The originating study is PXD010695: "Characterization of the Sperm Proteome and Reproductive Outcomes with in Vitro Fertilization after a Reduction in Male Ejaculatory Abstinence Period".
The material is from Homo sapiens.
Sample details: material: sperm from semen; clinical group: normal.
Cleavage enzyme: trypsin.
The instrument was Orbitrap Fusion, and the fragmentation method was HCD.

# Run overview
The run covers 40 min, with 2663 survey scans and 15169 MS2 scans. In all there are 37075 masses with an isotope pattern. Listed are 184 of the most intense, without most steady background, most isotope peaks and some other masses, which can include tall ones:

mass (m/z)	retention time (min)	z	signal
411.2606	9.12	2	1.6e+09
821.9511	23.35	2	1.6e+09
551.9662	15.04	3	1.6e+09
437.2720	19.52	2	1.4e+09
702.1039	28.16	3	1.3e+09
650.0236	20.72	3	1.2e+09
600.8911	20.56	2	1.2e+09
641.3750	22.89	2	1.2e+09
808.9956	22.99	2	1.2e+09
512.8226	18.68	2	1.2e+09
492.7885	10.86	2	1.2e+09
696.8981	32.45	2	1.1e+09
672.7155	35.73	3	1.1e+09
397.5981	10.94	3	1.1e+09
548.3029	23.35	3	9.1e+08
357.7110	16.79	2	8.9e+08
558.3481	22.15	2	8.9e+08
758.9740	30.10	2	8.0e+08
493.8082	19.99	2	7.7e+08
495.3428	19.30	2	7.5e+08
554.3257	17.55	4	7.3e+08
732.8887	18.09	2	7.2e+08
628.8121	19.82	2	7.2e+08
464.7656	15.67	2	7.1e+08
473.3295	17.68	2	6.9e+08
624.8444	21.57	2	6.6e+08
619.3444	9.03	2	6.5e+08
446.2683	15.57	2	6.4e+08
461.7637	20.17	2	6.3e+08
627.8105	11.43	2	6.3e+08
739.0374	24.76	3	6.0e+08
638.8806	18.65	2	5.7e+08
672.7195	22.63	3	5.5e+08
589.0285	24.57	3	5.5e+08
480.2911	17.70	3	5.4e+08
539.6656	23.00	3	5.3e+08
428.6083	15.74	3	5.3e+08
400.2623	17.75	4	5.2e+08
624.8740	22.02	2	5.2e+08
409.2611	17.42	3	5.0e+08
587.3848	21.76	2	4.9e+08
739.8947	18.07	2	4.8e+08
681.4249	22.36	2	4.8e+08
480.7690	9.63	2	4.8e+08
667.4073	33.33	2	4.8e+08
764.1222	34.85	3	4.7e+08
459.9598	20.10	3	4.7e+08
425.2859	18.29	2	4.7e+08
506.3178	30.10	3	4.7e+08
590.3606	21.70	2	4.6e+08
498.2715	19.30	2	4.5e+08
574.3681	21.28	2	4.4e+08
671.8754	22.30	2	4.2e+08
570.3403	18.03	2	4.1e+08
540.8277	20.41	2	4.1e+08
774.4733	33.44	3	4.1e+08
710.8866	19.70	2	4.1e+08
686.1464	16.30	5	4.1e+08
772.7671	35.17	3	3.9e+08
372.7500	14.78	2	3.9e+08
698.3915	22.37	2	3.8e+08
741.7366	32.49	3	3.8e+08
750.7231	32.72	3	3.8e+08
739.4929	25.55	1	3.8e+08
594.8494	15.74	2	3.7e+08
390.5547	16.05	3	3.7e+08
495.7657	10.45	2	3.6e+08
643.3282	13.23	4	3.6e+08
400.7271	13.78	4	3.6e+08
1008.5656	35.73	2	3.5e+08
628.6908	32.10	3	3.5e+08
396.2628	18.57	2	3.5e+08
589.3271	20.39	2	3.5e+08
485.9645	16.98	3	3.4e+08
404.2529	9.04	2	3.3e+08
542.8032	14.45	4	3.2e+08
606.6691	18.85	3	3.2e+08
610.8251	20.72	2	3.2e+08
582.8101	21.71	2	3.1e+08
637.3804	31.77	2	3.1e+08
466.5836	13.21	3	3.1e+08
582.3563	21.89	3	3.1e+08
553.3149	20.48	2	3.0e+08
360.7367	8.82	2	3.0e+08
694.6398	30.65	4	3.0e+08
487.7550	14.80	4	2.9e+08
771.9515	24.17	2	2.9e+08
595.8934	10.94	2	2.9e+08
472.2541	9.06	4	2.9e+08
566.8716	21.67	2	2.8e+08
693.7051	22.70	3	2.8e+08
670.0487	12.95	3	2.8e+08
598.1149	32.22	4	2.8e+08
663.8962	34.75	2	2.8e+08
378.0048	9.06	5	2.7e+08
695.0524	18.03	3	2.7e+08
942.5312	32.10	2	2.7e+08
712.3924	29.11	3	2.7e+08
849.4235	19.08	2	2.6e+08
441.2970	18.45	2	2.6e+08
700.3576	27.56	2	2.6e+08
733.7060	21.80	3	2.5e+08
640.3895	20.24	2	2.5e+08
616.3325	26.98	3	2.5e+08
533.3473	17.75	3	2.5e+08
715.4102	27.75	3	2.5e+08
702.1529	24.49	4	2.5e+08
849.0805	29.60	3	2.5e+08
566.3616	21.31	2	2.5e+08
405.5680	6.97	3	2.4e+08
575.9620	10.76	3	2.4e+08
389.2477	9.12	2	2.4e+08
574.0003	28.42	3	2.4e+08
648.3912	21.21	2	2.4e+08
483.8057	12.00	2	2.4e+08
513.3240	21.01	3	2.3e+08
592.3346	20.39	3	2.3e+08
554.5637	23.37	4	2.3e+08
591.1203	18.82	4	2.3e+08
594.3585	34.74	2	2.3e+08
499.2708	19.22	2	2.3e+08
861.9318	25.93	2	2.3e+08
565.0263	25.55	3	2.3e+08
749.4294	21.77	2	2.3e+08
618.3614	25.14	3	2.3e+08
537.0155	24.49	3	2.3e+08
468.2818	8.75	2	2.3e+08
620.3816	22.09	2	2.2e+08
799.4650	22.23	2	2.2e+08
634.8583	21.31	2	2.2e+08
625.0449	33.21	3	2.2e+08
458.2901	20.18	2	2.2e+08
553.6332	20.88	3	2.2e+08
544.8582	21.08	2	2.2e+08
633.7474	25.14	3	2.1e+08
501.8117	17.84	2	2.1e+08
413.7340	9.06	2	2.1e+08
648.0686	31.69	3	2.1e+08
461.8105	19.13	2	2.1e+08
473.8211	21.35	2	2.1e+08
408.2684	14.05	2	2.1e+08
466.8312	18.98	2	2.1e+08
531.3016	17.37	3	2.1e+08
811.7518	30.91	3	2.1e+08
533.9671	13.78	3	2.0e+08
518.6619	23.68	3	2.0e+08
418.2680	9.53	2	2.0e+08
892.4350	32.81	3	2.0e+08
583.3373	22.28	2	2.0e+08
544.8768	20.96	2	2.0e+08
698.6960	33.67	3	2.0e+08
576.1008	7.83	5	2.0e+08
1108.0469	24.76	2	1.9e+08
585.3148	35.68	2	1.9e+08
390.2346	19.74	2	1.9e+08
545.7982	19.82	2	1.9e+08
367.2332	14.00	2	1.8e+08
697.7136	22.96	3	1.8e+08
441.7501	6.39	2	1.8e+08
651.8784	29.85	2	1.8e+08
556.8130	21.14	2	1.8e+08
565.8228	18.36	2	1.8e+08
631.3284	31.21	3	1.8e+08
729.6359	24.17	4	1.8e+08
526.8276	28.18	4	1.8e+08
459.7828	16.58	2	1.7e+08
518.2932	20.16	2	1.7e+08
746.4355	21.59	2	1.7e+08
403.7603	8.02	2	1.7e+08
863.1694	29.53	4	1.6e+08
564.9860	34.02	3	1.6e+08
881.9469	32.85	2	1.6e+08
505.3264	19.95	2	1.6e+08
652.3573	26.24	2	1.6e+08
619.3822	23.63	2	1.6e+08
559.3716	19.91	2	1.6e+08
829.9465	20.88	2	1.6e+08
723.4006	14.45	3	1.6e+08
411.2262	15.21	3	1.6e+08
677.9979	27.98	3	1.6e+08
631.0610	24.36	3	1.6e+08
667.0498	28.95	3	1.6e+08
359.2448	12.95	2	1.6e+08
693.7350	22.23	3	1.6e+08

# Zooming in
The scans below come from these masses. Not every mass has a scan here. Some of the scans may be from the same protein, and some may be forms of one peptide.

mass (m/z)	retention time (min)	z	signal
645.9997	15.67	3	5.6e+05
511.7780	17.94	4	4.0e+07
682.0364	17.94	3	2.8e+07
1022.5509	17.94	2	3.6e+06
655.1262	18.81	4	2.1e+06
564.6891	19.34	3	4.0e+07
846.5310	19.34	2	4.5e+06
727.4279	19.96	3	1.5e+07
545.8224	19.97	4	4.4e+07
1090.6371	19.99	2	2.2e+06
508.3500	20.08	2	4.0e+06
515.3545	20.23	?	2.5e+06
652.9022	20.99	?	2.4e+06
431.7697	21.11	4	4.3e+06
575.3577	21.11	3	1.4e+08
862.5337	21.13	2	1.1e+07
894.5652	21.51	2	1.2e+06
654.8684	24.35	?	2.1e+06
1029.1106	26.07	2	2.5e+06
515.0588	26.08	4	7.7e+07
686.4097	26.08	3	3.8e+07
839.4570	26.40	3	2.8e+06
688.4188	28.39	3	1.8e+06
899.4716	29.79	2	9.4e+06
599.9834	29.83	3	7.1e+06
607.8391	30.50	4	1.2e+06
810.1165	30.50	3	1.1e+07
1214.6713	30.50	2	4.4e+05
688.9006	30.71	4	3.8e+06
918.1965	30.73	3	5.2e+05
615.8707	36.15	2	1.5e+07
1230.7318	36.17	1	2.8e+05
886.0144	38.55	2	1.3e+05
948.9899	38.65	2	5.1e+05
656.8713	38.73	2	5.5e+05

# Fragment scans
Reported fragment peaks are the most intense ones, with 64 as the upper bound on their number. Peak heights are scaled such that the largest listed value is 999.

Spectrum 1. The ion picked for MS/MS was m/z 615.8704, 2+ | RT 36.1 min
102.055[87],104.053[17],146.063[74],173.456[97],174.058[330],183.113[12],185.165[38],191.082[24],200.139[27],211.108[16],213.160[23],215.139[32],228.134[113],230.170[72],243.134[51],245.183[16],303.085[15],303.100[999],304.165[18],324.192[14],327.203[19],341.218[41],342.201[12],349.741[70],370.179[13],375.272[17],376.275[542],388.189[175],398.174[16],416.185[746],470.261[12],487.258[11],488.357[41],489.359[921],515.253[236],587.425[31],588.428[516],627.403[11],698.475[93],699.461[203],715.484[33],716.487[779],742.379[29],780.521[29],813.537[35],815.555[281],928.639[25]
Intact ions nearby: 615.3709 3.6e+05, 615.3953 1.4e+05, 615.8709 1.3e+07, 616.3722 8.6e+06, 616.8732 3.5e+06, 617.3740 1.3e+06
Explained peaks: immonium E at 102.06; immonium M at 104.05; a1 at 146.06; b1 at 174.06; internal-LV-CO at 185.17; internal-VQ-CO at 200.14; internal-LV at 213.16; internal-EL-CO at 215.14; internal-VQ at 228.13; tag ion at 230.17; internal-EL at 243.13; b2 at 303.10; internal-ELV-H2O at 324.19; internal-VQV at 327.20; internal-LVQ at 341.22; internal-ELV at 342.20; y1 at 376.28; a3 at 388.19; b3-H2O at 398.17; b3 at 416.19; internal-ELVQ at 470.26; a4 at 487.26; y2 at 489.36; b4 at 515.25; y3 at 588.43; y4-H2O at 698.48; y4-NH3 at 699.46; y4 at 716.49; b6 at 742.38; y5 at 815.56; y6 at 928.64
Likeliest peptide: (+42.01)-MELVQVLK(+229.16) 99%
Protein: NADH dehydrogenase [ubiquinone] 1 alpha subcomplex subunit 12 (NDUFA12, Q9UI09)

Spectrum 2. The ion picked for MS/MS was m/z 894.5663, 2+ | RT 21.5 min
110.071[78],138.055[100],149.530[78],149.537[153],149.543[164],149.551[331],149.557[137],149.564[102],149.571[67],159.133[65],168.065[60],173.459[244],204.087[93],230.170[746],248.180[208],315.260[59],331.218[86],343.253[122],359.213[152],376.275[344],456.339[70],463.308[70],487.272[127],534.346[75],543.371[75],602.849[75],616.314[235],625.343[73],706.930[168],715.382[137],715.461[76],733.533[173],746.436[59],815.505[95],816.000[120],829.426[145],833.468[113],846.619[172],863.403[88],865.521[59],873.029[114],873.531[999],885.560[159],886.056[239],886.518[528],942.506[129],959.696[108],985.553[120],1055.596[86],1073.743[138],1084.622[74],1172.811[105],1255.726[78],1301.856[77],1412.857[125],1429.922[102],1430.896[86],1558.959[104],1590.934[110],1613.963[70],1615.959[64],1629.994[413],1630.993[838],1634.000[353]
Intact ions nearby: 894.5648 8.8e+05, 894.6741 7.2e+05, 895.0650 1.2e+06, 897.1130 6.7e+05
Explained peaks: tag ion at 230.17; a1 at 331.22; b1 at 359.21; y1 at 376.28; b2 at 487.27; b3 at 616.31; b8^2 at 706.93; b4 at 715.38; y8^2 at 715.46; y2 at 733.53; b5 at 829.43; y3 at 846.62; prec-H2O^2 at 885.56; prec-NH3^2 at 886.06; b6 at 942.51; y4 at 959.70; b7 at 1055.60; y5 at 1073.74; y6 at 1172.81; y7 at 1301.86; b8 at 1412.86; y8 at 1429.92
Likeliest peptide: (+229.16)-EQEVNILK(+229.16)K(+229.16) 99%
Protein: Myosin-9 (MYH9, P35579)

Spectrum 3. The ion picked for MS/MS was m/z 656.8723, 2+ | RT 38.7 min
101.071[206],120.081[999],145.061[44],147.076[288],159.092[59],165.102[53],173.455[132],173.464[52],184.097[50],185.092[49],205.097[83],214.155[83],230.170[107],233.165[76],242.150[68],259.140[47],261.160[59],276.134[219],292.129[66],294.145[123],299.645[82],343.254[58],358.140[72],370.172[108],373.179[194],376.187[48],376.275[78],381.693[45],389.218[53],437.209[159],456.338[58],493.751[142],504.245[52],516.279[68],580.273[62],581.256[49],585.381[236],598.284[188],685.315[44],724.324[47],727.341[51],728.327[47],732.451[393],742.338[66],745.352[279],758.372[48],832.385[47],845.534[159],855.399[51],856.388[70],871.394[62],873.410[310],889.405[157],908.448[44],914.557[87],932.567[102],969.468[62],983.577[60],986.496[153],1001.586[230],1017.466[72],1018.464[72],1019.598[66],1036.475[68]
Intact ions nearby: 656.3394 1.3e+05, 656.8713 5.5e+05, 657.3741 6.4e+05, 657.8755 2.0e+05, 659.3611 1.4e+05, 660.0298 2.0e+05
Explained peaks: immonium Q at 101.07; immonium F at 120.08; y1 at 147.08; tag ion at 230.17; y2-H2O at 276.13; y2 at 294.15; b1 at 343.25; b2 at 456.34; b3 at 585.38; b4 at 732.45; b5 at 845.53; b6-H2O at 914.56; b6 at 932.57; b7-H2O at 1001.59; b7 at 1019.60
Likeliest peptide: (+229.16)-LIEFLSSFQ 99%
Protein: Calcium-binding protein 39-like (CAB39L, Q9H9S4)

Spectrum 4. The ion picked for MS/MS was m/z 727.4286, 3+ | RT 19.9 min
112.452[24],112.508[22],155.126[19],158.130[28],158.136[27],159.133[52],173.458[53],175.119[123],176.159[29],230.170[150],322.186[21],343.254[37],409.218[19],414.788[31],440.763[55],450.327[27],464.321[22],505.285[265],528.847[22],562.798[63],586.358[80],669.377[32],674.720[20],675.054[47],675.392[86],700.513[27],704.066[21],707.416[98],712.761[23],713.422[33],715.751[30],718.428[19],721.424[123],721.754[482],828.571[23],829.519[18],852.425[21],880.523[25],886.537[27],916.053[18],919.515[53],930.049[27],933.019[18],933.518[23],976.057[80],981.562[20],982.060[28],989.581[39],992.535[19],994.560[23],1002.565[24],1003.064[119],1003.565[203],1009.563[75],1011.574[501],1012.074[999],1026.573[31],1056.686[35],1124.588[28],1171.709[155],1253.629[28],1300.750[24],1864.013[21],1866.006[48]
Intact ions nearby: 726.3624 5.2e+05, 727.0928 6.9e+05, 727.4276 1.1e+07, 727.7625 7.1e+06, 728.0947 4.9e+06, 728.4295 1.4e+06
Explained peaks: y1 at 175.12; tag ion at 230.17; y2 at 322.19; b1 at 343.25; y3 at 409.22; b3^2 at 414.79; y5^2 at 440.76; b4^2 at 464.32; y6^2 at 505.29; b5^2 at 528.85; y7^2 at 562.80; b6^2 at 586.36; b2 at 700.51; prec-H2O^3 at 721.42; prec-NH3^3 at 721.75; b3 at 828.57; b8^2 at 829.52; y5 at 880.52; b9^2 at 886.54; y11^2 at 919.52; b10^2 at 930.05; y6-NH3 at 992.54; b11-H2O^2 at 994.56; b11^2 at 1003.57; y6 at 1009.56; b5 at 1056.69; y7 at 1124.59; b6 at 1171.71; y8 at 1253.63; b7 at 1300.75
Likeliest peptide: (+229.16)-LK(+229.16)QVEDEK(+229.16)NSFR 99%
Protein: Myosin-9 (MYH9, P35579)

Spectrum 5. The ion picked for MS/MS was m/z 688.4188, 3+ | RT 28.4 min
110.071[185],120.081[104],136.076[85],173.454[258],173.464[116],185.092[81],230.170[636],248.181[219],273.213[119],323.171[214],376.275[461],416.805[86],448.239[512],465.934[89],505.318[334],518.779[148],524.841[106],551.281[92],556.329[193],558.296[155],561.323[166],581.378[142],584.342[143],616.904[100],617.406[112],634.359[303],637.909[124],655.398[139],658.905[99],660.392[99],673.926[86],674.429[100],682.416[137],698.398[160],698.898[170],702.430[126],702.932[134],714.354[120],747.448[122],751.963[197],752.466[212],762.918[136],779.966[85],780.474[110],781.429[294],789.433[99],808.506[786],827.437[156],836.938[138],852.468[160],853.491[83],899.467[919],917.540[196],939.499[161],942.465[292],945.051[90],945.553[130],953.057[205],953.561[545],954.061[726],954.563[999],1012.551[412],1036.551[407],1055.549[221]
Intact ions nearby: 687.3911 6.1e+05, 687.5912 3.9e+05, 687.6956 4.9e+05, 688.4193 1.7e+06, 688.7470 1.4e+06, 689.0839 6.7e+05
Explained peaks: tag ion at 230.17; y1 at 376.28; b1 at 448.24; y2 at 505.32; b2 at 561.32; y3 at 634.36; y7^2 at 637.91; b7^2 at 658.91; b3 at 660.39; prec-H2O^3 at 682.42; y8^2 at 702.43; y8^2 iso1 at 702.93; y4 at 747.45; y9^2 at 751.96; y9^2 iso1 at 752.47; b9^2 at 779.97; b9^2 iso1 at 780.47; b4 at 789.43; y10^2 at 808.51
Likeliest peptide: (+229.16)-W(+31.99)LVELGK(+229.16)LEEK(+229.16) 90%
Protein: Schlafen-like protein 1 (SLFNL1, Q499Z3)

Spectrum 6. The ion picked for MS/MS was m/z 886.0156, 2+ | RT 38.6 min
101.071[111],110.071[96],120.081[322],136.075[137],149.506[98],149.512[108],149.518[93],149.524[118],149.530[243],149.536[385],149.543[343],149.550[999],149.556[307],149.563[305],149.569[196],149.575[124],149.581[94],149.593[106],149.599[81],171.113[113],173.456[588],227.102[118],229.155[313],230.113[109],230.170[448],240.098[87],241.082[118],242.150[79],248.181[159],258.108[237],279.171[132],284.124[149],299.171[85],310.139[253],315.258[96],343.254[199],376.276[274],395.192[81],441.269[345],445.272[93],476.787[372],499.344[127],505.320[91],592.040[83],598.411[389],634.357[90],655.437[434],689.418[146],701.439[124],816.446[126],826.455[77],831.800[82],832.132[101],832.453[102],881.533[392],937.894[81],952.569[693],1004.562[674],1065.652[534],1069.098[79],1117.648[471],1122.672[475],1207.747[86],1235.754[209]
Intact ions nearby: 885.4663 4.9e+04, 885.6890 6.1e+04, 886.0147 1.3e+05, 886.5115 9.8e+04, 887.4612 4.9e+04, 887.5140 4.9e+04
Explained peaks: -
Likeliest peptide: none found

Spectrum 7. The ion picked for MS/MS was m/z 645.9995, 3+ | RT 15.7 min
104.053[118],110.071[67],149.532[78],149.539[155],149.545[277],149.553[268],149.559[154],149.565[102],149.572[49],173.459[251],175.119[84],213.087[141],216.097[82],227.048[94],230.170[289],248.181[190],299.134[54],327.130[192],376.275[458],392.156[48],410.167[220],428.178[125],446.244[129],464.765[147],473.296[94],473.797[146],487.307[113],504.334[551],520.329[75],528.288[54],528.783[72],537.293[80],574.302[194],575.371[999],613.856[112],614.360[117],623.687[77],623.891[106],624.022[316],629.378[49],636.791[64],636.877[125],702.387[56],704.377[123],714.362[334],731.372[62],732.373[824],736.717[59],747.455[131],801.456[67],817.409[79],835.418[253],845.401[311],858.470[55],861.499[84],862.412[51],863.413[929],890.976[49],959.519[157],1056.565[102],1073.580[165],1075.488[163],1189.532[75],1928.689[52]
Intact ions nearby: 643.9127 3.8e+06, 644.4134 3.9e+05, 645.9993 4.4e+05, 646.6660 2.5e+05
Explained peaks: immonium M at 104.05; internal-PD at 213.09; internal-NT at 216.10; tag ion at 230.17; internal-PDN at 327.13; y1 at 376.28; internal-PDNT at 428.18; b2 at 446.24; y2-NH3 at 487.31; y2 at 504.33; y8-H2O^2 at 528.29; y8-NH3^2 at 528.78; y8^2 at 537.29; b3 at 574.30; y3 at 575.37; y4-NH3 at 629.38; a5 at 704.38; b5-H2O at 714.36; b5 at 732.37; y5 at 747.46; a6 at 835.42; b6-H2O at 845.40; y6 at 861.50; b6 at 863.41; y8 at 1073.58; b8 at 1075.49; b9 at 1189.53
Likeliest peptide: (+229.16)-TDQASMPDNTAAQK(+229.16) 99%
Protein: Myosin-9 (MYH9, P35579) (or a close relative)

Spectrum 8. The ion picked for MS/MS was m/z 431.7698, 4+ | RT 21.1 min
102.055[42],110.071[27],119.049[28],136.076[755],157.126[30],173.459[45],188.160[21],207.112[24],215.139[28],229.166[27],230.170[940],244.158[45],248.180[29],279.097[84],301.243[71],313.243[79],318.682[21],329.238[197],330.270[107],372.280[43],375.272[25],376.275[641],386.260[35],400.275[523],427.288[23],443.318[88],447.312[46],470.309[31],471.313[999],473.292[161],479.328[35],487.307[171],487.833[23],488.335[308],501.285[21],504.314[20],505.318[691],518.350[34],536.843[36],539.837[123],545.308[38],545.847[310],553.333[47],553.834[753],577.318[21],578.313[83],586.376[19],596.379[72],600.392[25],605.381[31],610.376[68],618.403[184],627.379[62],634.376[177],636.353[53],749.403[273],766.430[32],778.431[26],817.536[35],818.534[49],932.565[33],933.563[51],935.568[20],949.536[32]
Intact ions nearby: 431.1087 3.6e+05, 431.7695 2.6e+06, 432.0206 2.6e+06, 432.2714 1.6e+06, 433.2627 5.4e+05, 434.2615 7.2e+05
Explained peaks: immonium E at 102.06; immonium Y at 136.08; tag ion at 230.17; y2-H2O^2 at 244.16; internal-YD at 279.10; a1 at 301.24; b1 at 329.24; a2 at 372.28; y1 at 376.28; b2 at 400.28; a3 at 443.32; b3 at 471.31; internal-DK(+229.16) at 473.29; y4-H2O^2 at 479.33; y2-H2O at 487.31; y4^2 at 488.34; y2 at 505.32; y5-H2O^2 at 536.84; y5^2 at 545.85; b6^2 at 553.83; internal-DK(+229.16)L at 586.38; y3-H2O at 600.39; b7^2 at 610.38; y3 at 618.40; y6^2 at 627.38; b4 at 634.38; internal-YDK(+229.16) at 636.35; b5 at 749.40
Likeliest peptide: (+229.16)-VAAYDK(+229.16)LEK(+229.16) 99%
Protein: Myosin-9 (MYH9, P35579)
Probably mixed in: (+229.16)-FSNISAAK(+229.16) (3+), giving y2 at 447.31; y3 at 518.35; b3 at 578.31; y4 at 605.38; b5 at 778.43

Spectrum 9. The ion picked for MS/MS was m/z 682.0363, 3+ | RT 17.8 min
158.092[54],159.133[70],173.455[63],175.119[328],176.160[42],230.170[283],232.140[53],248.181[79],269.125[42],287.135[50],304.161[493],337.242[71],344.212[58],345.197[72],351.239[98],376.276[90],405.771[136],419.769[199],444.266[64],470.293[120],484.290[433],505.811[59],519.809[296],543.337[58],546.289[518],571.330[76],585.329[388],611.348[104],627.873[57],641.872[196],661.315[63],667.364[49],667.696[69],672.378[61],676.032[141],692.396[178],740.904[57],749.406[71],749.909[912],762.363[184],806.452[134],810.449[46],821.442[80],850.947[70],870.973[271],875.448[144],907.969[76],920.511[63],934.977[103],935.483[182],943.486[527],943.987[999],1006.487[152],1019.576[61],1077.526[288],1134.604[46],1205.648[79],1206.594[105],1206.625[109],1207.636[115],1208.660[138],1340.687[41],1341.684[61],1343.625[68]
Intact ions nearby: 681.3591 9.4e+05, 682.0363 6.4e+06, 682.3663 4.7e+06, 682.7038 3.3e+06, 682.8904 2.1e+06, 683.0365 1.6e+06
Explained peaks: y1-NH3 at 158.09; y1 at 175.12; tag ion at 230.17; y2-NH3 at 287.14; y2 at 304.16; b1 at 344.21; b2^2 at 351.24; b3^2 at 419.77; b4^2 at 484.29; b5^2 at 519.81; y4 at 546.29; b6^2 at 585.33; b7^2 at 641.87; y5 at 661.32; prec-H2O^3 at 676.03; b8^2 at 692.40; b9-H2O^2 at 740.90; b9^2 at 749.91; y6 at 762.36; b10^2 at 806.45; y12^2 at 850.95; b11^2 at 870.97; y7 at 875.45; y8 at 1006.49; y9 at 1077.53; y11 at 1343.63
Likeliest peptide: (+229.16)-NK(+229.16)HEAMITDLEER 99%
Protein: Myosin-9 (MYH9, P35579)

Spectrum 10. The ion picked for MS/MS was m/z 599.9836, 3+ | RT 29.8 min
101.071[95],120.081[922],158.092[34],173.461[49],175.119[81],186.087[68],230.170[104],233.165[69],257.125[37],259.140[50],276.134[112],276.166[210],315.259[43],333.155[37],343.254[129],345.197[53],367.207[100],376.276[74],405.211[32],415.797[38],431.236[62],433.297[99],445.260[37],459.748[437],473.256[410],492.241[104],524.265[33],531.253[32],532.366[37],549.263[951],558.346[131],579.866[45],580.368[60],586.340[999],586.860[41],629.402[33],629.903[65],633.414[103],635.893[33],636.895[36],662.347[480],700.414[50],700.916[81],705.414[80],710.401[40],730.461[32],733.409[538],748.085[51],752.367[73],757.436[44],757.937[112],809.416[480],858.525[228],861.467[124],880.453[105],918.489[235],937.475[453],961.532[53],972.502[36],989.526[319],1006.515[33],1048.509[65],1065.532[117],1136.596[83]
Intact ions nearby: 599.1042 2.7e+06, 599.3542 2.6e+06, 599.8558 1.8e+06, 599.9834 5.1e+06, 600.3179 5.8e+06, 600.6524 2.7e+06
Explained peaks: immonium Q at 101.07; immonium F at 120.08; y1-NH3 at 158.09; y1 at 175.12; internal-QG at 186.09; tag ion at 230.17; internal-QGA at 257.13; y2-NH3 at 259.14; internal-FQ at 276.13; y2 at 276.17; internal-FQG at 333.16; b1 at 345.20; y3 at 405.21; a2 at 445.26; b2 at 473.26; y4 at 492.24; y10-H2O^2 at 524.27; y5-H2O at 531.25; y5 at 549.26; a3 at 558.35; b3 at 586.34; y6 at 662.35; a4 at 705.41; b4 at 733.41; y7 at 809.42; b5 at 861.47; y8 at 880.45; b6 at 918.49; y9 at 937.48; a7 at 961.53; b7-NH3 at 972.50; b7 at 989.53; y10-NH3 at 1048.51; y10 at 1065.53; b8 at 1136.60
Likeliest peptide: (+229.16)-DQLFQGAFLGSETR 99%
Protein: Schlafen-like protein 1 (SLFNL1, Q499Z3)

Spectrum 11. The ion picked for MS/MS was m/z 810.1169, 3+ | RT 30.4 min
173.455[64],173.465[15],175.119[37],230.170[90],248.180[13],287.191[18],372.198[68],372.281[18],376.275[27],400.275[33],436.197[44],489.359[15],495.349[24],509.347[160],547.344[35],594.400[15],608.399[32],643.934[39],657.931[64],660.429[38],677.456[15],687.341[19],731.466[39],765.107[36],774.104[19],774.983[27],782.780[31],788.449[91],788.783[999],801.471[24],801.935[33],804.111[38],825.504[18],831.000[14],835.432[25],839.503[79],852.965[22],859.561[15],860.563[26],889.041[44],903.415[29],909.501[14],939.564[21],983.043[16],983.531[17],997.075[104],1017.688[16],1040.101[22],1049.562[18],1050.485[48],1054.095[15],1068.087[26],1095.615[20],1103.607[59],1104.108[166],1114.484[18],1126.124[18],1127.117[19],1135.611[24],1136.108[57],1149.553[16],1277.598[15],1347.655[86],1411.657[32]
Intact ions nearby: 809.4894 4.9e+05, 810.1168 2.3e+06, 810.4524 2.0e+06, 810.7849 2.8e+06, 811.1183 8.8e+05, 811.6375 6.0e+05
Explained peaks: y1 at 175.12; tag ion at 230.17; b1 at 287.19; y3-CH4SO at 372.20; a2 at 372.28; b2 at 400.28; y3 at 436.20; b5^2 at 509.35; b3 at 547.34; b7^2 at 608.40; b8^2 at 657.93; b4 at 660.43; y6-CH4SO at 687.34; b9^2 at 731.47; b10^2 at 774.98; prec-CH4SO^3 at 788.78; prec-H2O^3 at 804.11; b11^2 at 839.50; b12^2 at 889.04; y8-CH4SO at 903.42; b13^2 at 939.56; b14^2 at 997.08; b5 at 1017.69; y9-CH4SO at 1050.49; b15^2 at 1054.10; y9 at 1114.48; y10-CH4SO at 1149.55; y12-CH4SO at 1347.66; y12 at 1411.66
Likeliest peptide: (+229.16)-GLFIK(+229.16)PTVFSEVTDNM(+15.99)R 99%
Protein: Retinaldehyde dehydrogenase 3 (ALDH1A3, P47895)

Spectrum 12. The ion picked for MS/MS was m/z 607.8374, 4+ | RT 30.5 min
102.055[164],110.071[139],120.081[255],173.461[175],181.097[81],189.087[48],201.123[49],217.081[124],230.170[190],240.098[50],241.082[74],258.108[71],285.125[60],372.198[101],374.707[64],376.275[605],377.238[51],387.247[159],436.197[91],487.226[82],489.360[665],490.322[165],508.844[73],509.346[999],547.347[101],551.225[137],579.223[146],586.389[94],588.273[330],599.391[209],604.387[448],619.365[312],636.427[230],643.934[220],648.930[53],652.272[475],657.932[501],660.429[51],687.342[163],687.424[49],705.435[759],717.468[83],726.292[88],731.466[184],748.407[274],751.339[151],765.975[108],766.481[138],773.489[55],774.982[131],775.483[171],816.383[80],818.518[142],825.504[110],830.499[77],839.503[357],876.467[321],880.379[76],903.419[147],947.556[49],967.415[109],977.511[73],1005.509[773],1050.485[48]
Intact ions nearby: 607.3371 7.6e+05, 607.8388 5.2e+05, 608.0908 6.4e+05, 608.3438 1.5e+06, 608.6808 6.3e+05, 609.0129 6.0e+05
Same neutral mass as scan 11, at another charge and at about the same time. The peaks in common include that scan's b3, b4, b5^2, b8^2, b9^2, b10^2, b11^2 and y3.
Explained peaks: immonium E at 102.06; immonium F at 120.08; tag ion at 230.17; y3-CH4SO at 372.20; y3 at 436.20; y4-CH4SO at 487.23; b5^2 at 509.35; b3 at 547.35; y4 at 551.23; y5-CH4SO at 588.27; b7-H2O^2 at 599.39; b8-H2O^2 at 648.93; y5 at 652.27; b8^2 at 657.93; b4 at 660.43; y6-CH4SO at 687.34; b9^2 at 731.47; y6 at 751.34; b10-H2O^2 at 765.98; b10-H2O^2 iso1 at 766.48; b10^2 at 774.98; b10^2 iso1 at 775.48; y7-CH4SO at 816.38; b11-H2O^2 at 830.50; b11^2 at 839.50; y7 at 880.38; y8-CH4SO at 903.42; y8 at 967.42; y9-CH4SO at 1050.49
Likeliest peptide: (+229.16)-GLFIK(+229.16)PTVFSEVTDNM(+15.99)R 99%
Protein: Retinaldehyde dehydrogenase 3 (ALDH1A3, P47895)

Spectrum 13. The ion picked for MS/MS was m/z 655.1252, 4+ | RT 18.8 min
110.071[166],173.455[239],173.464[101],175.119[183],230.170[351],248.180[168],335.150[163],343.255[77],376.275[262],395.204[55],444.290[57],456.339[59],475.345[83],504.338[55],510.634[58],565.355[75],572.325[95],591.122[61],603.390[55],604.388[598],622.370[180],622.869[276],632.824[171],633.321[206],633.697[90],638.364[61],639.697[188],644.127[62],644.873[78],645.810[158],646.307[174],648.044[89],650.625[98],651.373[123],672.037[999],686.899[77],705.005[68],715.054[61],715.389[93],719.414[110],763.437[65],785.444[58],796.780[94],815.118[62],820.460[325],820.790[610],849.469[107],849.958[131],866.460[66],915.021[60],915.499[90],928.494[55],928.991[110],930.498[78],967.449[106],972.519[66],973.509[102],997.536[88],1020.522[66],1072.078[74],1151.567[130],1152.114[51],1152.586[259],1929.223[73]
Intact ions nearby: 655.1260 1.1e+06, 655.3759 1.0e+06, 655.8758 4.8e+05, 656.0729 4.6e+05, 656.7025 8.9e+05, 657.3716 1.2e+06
Explained peaks: tag ion at 230.17; y1 at 376.28; b4^2 at 444.29; y2 at 475.35; b6^2 at 565.36; b11^3 at 572.33; y3 at 604.39; b7^2 at 622.37; b7^2 iso1 at 622.87; b13^3 at 633.70; prec-H2O^4 at 650.63; b14^3 at 672.04; b8^2 at 686.90; b15^3 at 715.05; b15^3 iso1 at 715.39; y4 at 719.41; b11-NH3^2 at 849.47; b15^2 at 1072.08
Likeliest peptide: (+229.16)-AK(+229.16)QTLENERGELAN(+0.98)EVK(+229.16) 98%
Protein: Myosin-9 (MYH9, P35579)

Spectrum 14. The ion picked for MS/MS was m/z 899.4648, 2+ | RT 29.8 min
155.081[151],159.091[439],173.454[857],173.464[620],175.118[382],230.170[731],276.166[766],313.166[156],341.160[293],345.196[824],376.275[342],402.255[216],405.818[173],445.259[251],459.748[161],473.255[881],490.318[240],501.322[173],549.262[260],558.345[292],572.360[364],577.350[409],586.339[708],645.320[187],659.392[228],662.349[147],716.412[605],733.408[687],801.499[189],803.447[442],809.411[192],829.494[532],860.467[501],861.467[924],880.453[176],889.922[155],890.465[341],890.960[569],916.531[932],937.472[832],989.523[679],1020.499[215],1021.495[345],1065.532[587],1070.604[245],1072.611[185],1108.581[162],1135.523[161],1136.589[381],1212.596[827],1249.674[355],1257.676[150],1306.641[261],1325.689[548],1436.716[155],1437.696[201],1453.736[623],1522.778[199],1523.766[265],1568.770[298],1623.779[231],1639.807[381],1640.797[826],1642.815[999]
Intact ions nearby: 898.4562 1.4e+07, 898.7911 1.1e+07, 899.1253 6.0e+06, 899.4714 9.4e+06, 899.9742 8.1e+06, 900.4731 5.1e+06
The same neutral mass as scan 10, at another charge and at about the same time. Recurring here: that scan's y1, y2, y5, y6, y7, y8, y9 and y10.
Explained peaks: y1 at 175.12; tag ion at 230.17; y2 at 276.17; b1 at 345.20; a2 at 445.26; b2 at 473.26; y5 at 549.26; a3 at 558.35; b3 at 586.34; y6-NH3 at 645.32; y6 at 662.35; b4 at 733.41; y7 at 809.41; b5 at 861.47; y8 at 880.45; prec-H2O^2 at 890.47; prec-NH3^2 at 890.96; y9 at 937.47; b7 at 989.52; y10 at 1065.53; b8 at 1136.59; y11 at 1212.60; b9 at 1249.67; y12 at 1325.69; y13-NH3 at 1436.72; y13 at 1453.74; b12 at 1522.78
Likeliest peptide: (+229.16)-DQLFQGAFLGSETR 90%
Protein: Schlafen-like protein 1 (SLFNL1, Q499Z3)

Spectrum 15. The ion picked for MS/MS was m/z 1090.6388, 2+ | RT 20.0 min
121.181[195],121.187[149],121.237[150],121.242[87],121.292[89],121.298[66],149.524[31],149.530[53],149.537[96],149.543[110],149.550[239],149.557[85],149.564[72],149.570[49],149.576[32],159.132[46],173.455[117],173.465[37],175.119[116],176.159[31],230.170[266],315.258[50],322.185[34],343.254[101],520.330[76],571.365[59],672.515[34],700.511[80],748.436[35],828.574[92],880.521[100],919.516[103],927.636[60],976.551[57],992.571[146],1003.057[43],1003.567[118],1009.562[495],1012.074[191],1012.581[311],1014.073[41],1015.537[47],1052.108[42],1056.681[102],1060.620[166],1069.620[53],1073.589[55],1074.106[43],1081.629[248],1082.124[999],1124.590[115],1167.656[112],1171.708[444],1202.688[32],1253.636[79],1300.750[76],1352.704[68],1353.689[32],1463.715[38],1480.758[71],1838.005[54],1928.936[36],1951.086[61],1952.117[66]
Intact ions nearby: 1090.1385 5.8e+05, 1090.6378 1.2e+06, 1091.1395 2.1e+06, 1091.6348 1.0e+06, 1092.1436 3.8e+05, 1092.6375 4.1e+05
Same neutral mass as scan 4, at another charge and at about the same time. Shared peaks include scan 4's b7, y1, y2, y5, y6, y7, y8 and y11^2.
Explained peaks: y1 at 175.12; tag ion at 230.17; a1 at 315.26; y2 at 322.19; b1 at 343.25; a2 at 672.52; b2 at 700.51; b3 at 828.57; y5 at 880.52; y11^2 at 919.52; b4 at 927.64; y6 at 1009.56; b5 at 1056.68; prec-H2O^2 at 1081.63; prec-NH3^2 at 1082.12; y7 at 1124.59; b6 at 1171.71; y8 at 1253.64; b7 at 1300.75; y9 at 1352.70; y10 at 1480.76; y11 at 1838.01
Likeliest peptide: (+229.16)-LK(+229.16)QVEDEK(+229.16)NSFR 99%
Protein: Myosin-9 (MYH9, P35579)

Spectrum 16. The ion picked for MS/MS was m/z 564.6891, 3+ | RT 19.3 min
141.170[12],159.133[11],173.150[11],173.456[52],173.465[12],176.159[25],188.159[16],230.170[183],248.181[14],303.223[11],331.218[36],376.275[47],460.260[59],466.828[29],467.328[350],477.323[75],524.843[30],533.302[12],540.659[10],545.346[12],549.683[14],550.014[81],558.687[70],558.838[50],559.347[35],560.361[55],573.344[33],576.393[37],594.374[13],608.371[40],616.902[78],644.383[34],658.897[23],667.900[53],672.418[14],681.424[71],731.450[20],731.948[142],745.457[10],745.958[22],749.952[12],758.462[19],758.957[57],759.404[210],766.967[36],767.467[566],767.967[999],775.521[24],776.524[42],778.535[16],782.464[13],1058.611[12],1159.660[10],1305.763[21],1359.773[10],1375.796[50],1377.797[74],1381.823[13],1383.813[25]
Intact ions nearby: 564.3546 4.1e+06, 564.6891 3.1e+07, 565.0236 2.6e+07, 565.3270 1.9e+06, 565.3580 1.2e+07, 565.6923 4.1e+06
Explained peaks: tag ion at 230.17; a1 at 303.22; b1 at 331.22; y1 at 376.28; b2 at 460.26; y4^2 at 467.33; y2 at 477.32; y5^2 at 524.84; a3 at 545.35; prec-H2O^3 at 558.69; b6^2 at 558.84; y6^2 at 560.36; b3 at 573.34; y3 at 576.39; b7^2 at 608.37; y7^2 at 616.90; b4 at 644.38; b8^2 at 658.90; y8-H2O^2 at 672.42; y8^2 at 681.42; b5 at 759.40
Likeliest peptide: (+229.16)-TELADK(+229.16)VTK(+229.16) 99%
Protein: Myosin-9 (MYH9, P35579)

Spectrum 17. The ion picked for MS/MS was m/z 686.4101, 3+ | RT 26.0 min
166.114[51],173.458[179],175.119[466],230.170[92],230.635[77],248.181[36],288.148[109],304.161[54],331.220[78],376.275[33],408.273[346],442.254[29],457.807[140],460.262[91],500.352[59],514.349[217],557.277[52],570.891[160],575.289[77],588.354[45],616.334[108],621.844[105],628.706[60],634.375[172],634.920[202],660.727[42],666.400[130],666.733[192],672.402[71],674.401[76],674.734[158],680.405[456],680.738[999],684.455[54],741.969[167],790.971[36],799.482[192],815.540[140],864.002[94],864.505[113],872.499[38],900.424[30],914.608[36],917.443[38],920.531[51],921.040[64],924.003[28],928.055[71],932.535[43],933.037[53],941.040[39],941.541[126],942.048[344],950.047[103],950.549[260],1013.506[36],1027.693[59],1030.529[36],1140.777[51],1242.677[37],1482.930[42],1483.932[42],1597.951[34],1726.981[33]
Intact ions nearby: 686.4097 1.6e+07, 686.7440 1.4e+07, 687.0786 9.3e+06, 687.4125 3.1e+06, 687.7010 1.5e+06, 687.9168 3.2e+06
Explained peaks: y2^2 at 166.11; y1 at 175.12; tag ion at 230.17; y3^2 at 230.64; y4^2 at 288.15; y2 at 331.22; b3^2 at 408.27; y3-H2O at 442.25; b4^2 at 457.81; y3 at 460.26; b5^2 at 514.35; y4-H2O at 557.28; b6^2 at 570.89; y4 at 575.29; y10^2 at 621.84; b7^2 at 634.92; prec-H2O^3 at 680.41; prec-NH3^3 at 680.74; b8^2 at 684.46; b9^2 at 741.97; b10-NH3^2 at 790.97; b10^2 at 799.48; b3 at 815.54; b11^2 at 864.00; b11^2 iso1 at 864.51; y7-NH3 at 900.42; b4 at 914.61; y7 at 917.44; b12^2 at 942.05; y8-NH3 at 1013.51; b5 at 1027.69; y8 at 1030.53; b6 at 1140.78; y10 at 1242.68; b9 at 1482.93; b9 iso1 at 1483.93; b10 at 1597.95
Likeliest peptide: (+229.16)-LK(+229.16)DVLLQVDDERR 99%
Protein: Myosin-9 (MYH9, P35579)

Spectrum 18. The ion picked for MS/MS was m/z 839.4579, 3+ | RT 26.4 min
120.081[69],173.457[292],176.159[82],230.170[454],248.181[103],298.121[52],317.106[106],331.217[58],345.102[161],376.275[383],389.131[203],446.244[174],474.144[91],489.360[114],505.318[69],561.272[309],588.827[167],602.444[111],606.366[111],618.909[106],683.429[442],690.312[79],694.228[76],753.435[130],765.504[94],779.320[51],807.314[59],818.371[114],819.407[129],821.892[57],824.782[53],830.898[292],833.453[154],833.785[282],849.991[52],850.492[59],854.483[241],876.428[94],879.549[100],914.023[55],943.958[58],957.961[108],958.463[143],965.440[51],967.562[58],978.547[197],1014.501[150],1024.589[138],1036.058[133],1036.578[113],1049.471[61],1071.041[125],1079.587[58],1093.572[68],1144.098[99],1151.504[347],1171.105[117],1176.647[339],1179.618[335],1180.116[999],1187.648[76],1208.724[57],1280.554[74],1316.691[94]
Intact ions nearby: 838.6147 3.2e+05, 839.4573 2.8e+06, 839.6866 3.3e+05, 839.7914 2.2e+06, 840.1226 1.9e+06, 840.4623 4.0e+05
Explained peaks: immonium F at 120.08; tag ion at 230.17; b1 at 331.22; y1 at 376.28; b2 at 446.24; y2 at 489.36; b3 at 561.27; y3 at 602.44; y6^2 at 618.91; y7^2 at 683.43; b4 at 690.31; y4 at 765.50; b5 at 818.37; b10^2 at 819.41; prec-H2O^3 at 833.45; prec-NH3^3 at 833.79; y10^2 at 849.99; y10^2 iso1 at 850.49; b11^2 at 876.43; y5 at 879.55; y11^2 at 914.02; b12^2 at 957.96; b12^2 iso1 at 958.46; b6 at 965.44; y12^2 at 978.55; b13^2 at 1014.50; y13^2 at 1036.06; b14^2 at 1071.04; y14^2 at 1093.57; b8 at 1151.50; b9 at 1280.55
Likeliest peptide: (+229.16)-TDDEQFADEK(+229.16)NYLIK(+229.16) 99%
Protein: Calcium-binding protein 39-like (CAB39L, Q9H9S4)

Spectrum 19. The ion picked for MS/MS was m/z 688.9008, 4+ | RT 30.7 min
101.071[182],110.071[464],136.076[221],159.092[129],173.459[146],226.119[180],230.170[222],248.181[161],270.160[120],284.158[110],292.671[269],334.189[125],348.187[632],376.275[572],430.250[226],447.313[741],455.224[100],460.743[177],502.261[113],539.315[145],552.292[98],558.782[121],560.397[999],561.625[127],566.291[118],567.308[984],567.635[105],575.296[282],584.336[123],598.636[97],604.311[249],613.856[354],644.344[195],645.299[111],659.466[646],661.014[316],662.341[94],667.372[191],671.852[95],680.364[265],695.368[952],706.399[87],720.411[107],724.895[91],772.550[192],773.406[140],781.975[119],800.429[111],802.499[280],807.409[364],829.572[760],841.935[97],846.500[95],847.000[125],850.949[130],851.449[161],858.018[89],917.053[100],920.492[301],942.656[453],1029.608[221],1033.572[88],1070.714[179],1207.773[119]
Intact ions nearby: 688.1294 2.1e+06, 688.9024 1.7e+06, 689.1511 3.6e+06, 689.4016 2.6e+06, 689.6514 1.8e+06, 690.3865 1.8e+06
Explained peaks: immonium Q at 101.07; immonium H at 110.07; immonium W at 159.09; internal-QP at 226.12; tag ion at 230.17; b3^2 at 284.16; b4^2 at 348.19; y1 at 376.28; b2 at 430.25; y2 at 447.31; internal-QPQT at 455.22; b6^2 at 460.74; b7-H2O^2 at 502.26; a3 at 539.32; y3 at 560.40; b12^3 at 561.63; b8-H2O^2 at 566.29; b3 at 567.31; b8^2 at 575.30; b13^3 at 604.31; y4 at 659.47; b15^3 at 661.01; internal-PLWHQ at 662.34; a4 at 667.37; b10-NH3^2 at 671.85; b10^2 at 680.36; b4 at 695.37; y5 at 772.55; b11^2 at 773.41; y12^2 at 802.50; y6 at 829.57; b12^2 at 841.94; y13-NH3^2 at 858.02; y14^2 at 917.05; y7 at 942.66; y16^2 at 1029.61; y8 at 1070.71; y9 at 1207.77
Likeliest peptide: (+229.16)-EAHQPQTQPLWHQLGLVLAK(+229.16) 99%
Protein: Ubiquitin-like protein 4B (UBL4B, Q8N7F7)

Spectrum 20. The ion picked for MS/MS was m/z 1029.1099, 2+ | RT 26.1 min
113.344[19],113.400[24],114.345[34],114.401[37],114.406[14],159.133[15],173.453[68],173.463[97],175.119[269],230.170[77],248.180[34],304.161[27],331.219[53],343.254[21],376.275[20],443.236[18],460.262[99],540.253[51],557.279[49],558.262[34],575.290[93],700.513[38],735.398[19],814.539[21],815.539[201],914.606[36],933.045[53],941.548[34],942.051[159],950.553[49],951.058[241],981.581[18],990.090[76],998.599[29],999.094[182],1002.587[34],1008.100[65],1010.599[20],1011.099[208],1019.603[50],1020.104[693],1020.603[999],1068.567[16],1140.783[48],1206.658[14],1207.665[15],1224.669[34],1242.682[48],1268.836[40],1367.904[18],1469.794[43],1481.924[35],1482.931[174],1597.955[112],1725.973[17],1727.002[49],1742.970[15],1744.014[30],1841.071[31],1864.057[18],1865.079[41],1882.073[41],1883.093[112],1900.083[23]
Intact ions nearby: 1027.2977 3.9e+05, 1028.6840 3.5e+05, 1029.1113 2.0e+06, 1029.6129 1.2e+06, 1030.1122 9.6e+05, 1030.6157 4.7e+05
The same neutral mass as scan 17, in a different charge state and at about the same time. Shared peaks include scan 17's b9, b10, b12^2, y1, y2, y3, y4 and y10.
Explained peaks: y1 at 175.12; tag ion at 230.17; y2 at 331.22; b1 at 343.25; y3-NH3 at 443.24; y3 at 460.26; y4-H2O at 557.28; y4-NH3 at 558.26; y4 at 575.29; b2 at 700.51; b3 at 815.54; b4 at 914.61; b12-H2O^2 at 933.05; b12^2 at 942.05; prec-H2O^2 at 1020.10; prec-NH3^2 at 1020.60; b6 at 1140.78; y10-H2O at 1224.67; y10 at 1242.68; b7 at 1268.84; b8 at 1367.90; b9 at 1482.93; b10 at 1597.96; b11 at 1727.00; b12-H2O at 1865.08; b12 at 1883.09
Likeliest peptide: (+229.16)-LK(+229.16)DVLLQVDDERR 99%
Protein: Myosin-9 (MYH9, P35579)

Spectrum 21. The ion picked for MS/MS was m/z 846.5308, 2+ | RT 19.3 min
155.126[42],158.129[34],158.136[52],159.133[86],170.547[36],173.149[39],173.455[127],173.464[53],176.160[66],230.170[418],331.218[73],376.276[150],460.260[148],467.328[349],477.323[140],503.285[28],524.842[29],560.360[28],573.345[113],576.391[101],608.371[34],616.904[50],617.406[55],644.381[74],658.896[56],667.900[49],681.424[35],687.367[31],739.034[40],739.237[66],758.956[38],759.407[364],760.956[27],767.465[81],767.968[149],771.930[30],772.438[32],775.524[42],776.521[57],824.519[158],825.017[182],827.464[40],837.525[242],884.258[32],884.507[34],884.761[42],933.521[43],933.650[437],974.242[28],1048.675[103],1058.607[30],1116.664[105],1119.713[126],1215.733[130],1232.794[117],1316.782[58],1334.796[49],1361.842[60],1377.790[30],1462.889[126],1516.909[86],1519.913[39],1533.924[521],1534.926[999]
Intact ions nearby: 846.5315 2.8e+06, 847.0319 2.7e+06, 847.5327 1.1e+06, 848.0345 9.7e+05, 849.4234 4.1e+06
Same neutral mass as scan 16, in a different charge state and at about the same time. Shared peaks include that scan's y1, y2, y3, y4^2, y5^2, y6^2, y7^2 and y8^2.
Explained peaks: tag ion at 230.17; b1 at 331.22; y1 at 376.28; b2 at 460.26; y4^2 at 467.33; y2 at 477.32; y5^2 at 524.84; y6^2 at 560.36; b3 at 573.35; y3 at 576.39; b7^2 at 608.37; y7^2 at 616.90; y7^2 iso1 at 617.41; b4 at 644.38; b8^2 at 658.90; y8^2 at 681.42; b5 at 759.41; prec-H2O^2 at 837.53; y4 at 933.65; y5 at 1048.68; b6 at 1116.66; y6 at 1119.71; b7 at 1215.73; y7 at 1232.79; b8 at 1316.78; y8 at 1361.84
Likeliest peptide: (+229.16)-TELADK(+229.16)VTK(+229.16) 99%
Protein: Myosin-9 (MYH9, P35579)

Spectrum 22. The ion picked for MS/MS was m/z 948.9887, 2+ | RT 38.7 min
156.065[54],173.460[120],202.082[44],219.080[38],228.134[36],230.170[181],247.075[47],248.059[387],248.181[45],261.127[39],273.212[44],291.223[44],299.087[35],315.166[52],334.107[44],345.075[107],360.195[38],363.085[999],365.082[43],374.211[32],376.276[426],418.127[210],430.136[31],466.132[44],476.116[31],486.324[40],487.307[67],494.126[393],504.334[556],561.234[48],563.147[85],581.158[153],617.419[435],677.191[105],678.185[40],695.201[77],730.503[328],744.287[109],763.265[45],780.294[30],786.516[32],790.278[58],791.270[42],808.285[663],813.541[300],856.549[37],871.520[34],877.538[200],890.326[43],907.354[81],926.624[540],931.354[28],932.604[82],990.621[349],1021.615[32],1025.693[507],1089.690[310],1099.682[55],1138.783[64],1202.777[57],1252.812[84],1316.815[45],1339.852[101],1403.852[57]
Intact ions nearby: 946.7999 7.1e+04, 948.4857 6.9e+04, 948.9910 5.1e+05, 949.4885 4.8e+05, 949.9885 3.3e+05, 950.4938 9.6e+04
Explained peaks: -
Likeliest peptide: no confident match

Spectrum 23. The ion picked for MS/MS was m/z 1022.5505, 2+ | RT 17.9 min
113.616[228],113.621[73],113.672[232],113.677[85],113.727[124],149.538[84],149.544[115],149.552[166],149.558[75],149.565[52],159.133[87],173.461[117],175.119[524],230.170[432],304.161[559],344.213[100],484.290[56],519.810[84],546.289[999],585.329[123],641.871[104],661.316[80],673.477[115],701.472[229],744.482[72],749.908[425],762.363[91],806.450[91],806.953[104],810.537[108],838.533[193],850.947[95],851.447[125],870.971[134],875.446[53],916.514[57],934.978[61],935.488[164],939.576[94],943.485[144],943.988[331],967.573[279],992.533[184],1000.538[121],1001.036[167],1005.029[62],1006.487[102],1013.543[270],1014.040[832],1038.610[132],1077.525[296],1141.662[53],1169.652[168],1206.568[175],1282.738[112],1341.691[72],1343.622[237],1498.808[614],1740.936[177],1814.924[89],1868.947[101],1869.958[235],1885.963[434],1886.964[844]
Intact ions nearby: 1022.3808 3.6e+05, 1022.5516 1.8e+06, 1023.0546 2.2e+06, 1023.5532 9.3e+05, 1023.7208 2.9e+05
Same neutral mass as scan 9, in a different charge state and at about the same time. Shared peaks include that scan's y4, y5, y6, y7, y8, y9, y11 and y12^2.
Explained peaks: y1 at 175.12; tag ion at 230.17; y2 at 304.16; b1 at 344.21; y4 at 546.29; b6^2 at 585.33; b7^2 at 641.87; y5 at 661.32; a2 at 673.48; b2 at 701.47; b9^2 at 749.91; y6 at 762.36; b10^2 at 806.45; b10^2 iso1 at 806.95; a3 at 810.54; b3 at 838.53; y12^2 at 850.95; y12^2 iso1 at 851.45; b11^2 at 870.97; y7 at 875.45; b12^2 at 935.49; a4 at 939.58; b4 at 967.57; y8 at 1006.49; prec-H2O^2 at 1013.54; prec-NH3^2 at 1014.04; b5 at 1038.61; y9 at 1077.53; a6 at 1141.66; b6 at 1169.65; y10 at 1206.57; b7 at 1282.74; y11 at 1343.62; b9 at 1498.81; b11 at 1740.94
Likeliest peptide: (+229.16)-NK(+229.16)HEAMITDLEER 99%
Protein: Myosin-9 (MYH9, P35579)

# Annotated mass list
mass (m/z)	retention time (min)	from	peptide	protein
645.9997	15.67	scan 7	(+229.16)-TDQASMPDNTAAQK(+229.16)	MYH9 (or a close relative)
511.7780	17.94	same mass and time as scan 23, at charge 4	(+229.16)-NK(+229.16)HEAMITDLEER	MYH9
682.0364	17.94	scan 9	(+229.16)-NK(+229.16)HEAMITDLEER	MYH9
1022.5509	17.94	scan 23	(+229.16)-NK(+229.16)HEAMITDLEER	MYH9
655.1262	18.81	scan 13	(+229.16)-AK(+229.16)QTLENERGELAN(+0.98)EVK(+229.16)	MYH9
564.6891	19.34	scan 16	(+229.16)-TELADK(+229.16)VTK(+229.16)	MYH9
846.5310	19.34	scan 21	(+229.16)-TELADK(+229.16)VTK(+229.16)	MYH9
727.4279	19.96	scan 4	(+229.16)-LK(+229.16)QVEDEK(+229.16)NSFR	MYH9
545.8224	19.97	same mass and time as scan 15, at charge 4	(+229.16)-LK(+229.16)QVEDEK(+229.16)NSFR	MYH9
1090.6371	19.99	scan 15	(+229.16)-LK(+229.16)QVEDEK(+229.16)NSFR	MYH9
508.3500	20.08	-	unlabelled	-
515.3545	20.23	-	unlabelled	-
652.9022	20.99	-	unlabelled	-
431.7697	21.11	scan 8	(+229.16)-VAAYDK(+229.16)LEK(+229.16)	MYH9
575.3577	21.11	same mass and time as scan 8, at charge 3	(+229.16)-VAAYDK(+229.16)LEK(+229.16)	MYH9
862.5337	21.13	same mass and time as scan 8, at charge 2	(+229.16)-VAAYDK(+229.16)LEK(+229.16)	MYH9
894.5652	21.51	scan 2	(+229.16)-EQEVNILK(+229.16)K(+229.16)	MYH9
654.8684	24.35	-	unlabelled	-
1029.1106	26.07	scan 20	(+229.16)-LK(+229.16)DVLLQVDDERR	MYH9
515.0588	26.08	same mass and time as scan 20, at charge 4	(+229.16)-LK(+229.16)DVLLQVDDERR	MYH9
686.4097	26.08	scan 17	(+229.16)-LK(+229.16)DVLLQVDDERR	MYH9
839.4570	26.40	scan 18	(+229.16)-TDDEQFADEK(+229.16)NYLIK(+229.16)	CAB39L
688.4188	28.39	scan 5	(+229.16)-W(+31.99)LVELGK(+229.16)LEEK(+229.16)	SLFNL1
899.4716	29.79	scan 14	(+229.16)-DQLFQGAFLGSETR	SLFNL1
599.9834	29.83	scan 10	(+229.16)-DQLFQGAFLGSETR	SLFNL1
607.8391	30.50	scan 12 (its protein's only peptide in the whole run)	(+229.16)-GLFIK(+229.16)PTVFSEVTDNM(+15.99)R	ALDH1A3 (rests on one peptide)
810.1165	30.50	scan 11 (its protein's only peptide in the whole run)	(+229.16)-GLFIK(+229.16)PTVFSEVTDNM(+15.99)R	ALDH1A3 (rests on one peptide)
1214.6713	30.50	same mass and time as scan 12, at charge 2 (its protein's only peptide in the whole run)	(+229.16)-GLFIK(+229.16)PTVFSEVTDNM(+15.99)R	ALDH1A3 (rests on one peptide)
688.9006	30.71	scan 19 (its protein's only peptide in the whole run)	(+229.16)-EAHQPQTQPLWHQLGLVLAK(+229.16)	UBL4B (rests on one peptide)
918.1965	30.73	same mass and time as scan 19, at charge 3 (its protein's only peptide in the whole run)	(+229.16)-EAHQPQTQPLWHQLGLVLAK(+229.16)	UBL4B (rests on one peptide)
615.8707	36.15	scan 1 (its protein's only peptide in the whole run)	(+42.01)-MELVQVLK(+229.16)	NDUFA12 (rests on one peptide)
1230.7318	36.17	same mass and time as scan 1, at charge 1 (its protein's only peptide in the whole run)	(+42.01)-MELVQVLK(+229.16)	NDUFA12 (rests on one peptide)
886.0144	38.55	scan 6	unlabelled	-
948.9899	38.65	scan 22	unlabelled	-
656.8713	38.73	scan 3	(+229.16)-LIEFLSSFQ	CAB39L

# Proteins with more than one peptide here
- Scans 2, 4, 7, 8, 9, 13, 15, 16, 17, 20, 21 and 23: 8 peptides of Myosin-9 (MYH9, P35579). These scans cover residues 360-373, 1023-1035, 1166-1174, 1218-1234, 1269-1277, 1331-1342, 1405-1413 and 1844-1856 of its 1960 residues. 1 of the peptides could also come from a close relative.
- Scans 3 and 18: 2 peptides of Calcium-binding protein 39-like (CAB39L, Q9H9S4). These scans cover residues 301-309 and 313-327 of its 337 residues.
- Scans 5, 10 and 14: 2 peptides of Schlafen-like protein 1 (SLFNL1, Q499Z3). These scans cover residues 210-223 and 369-379 of its 407 residues.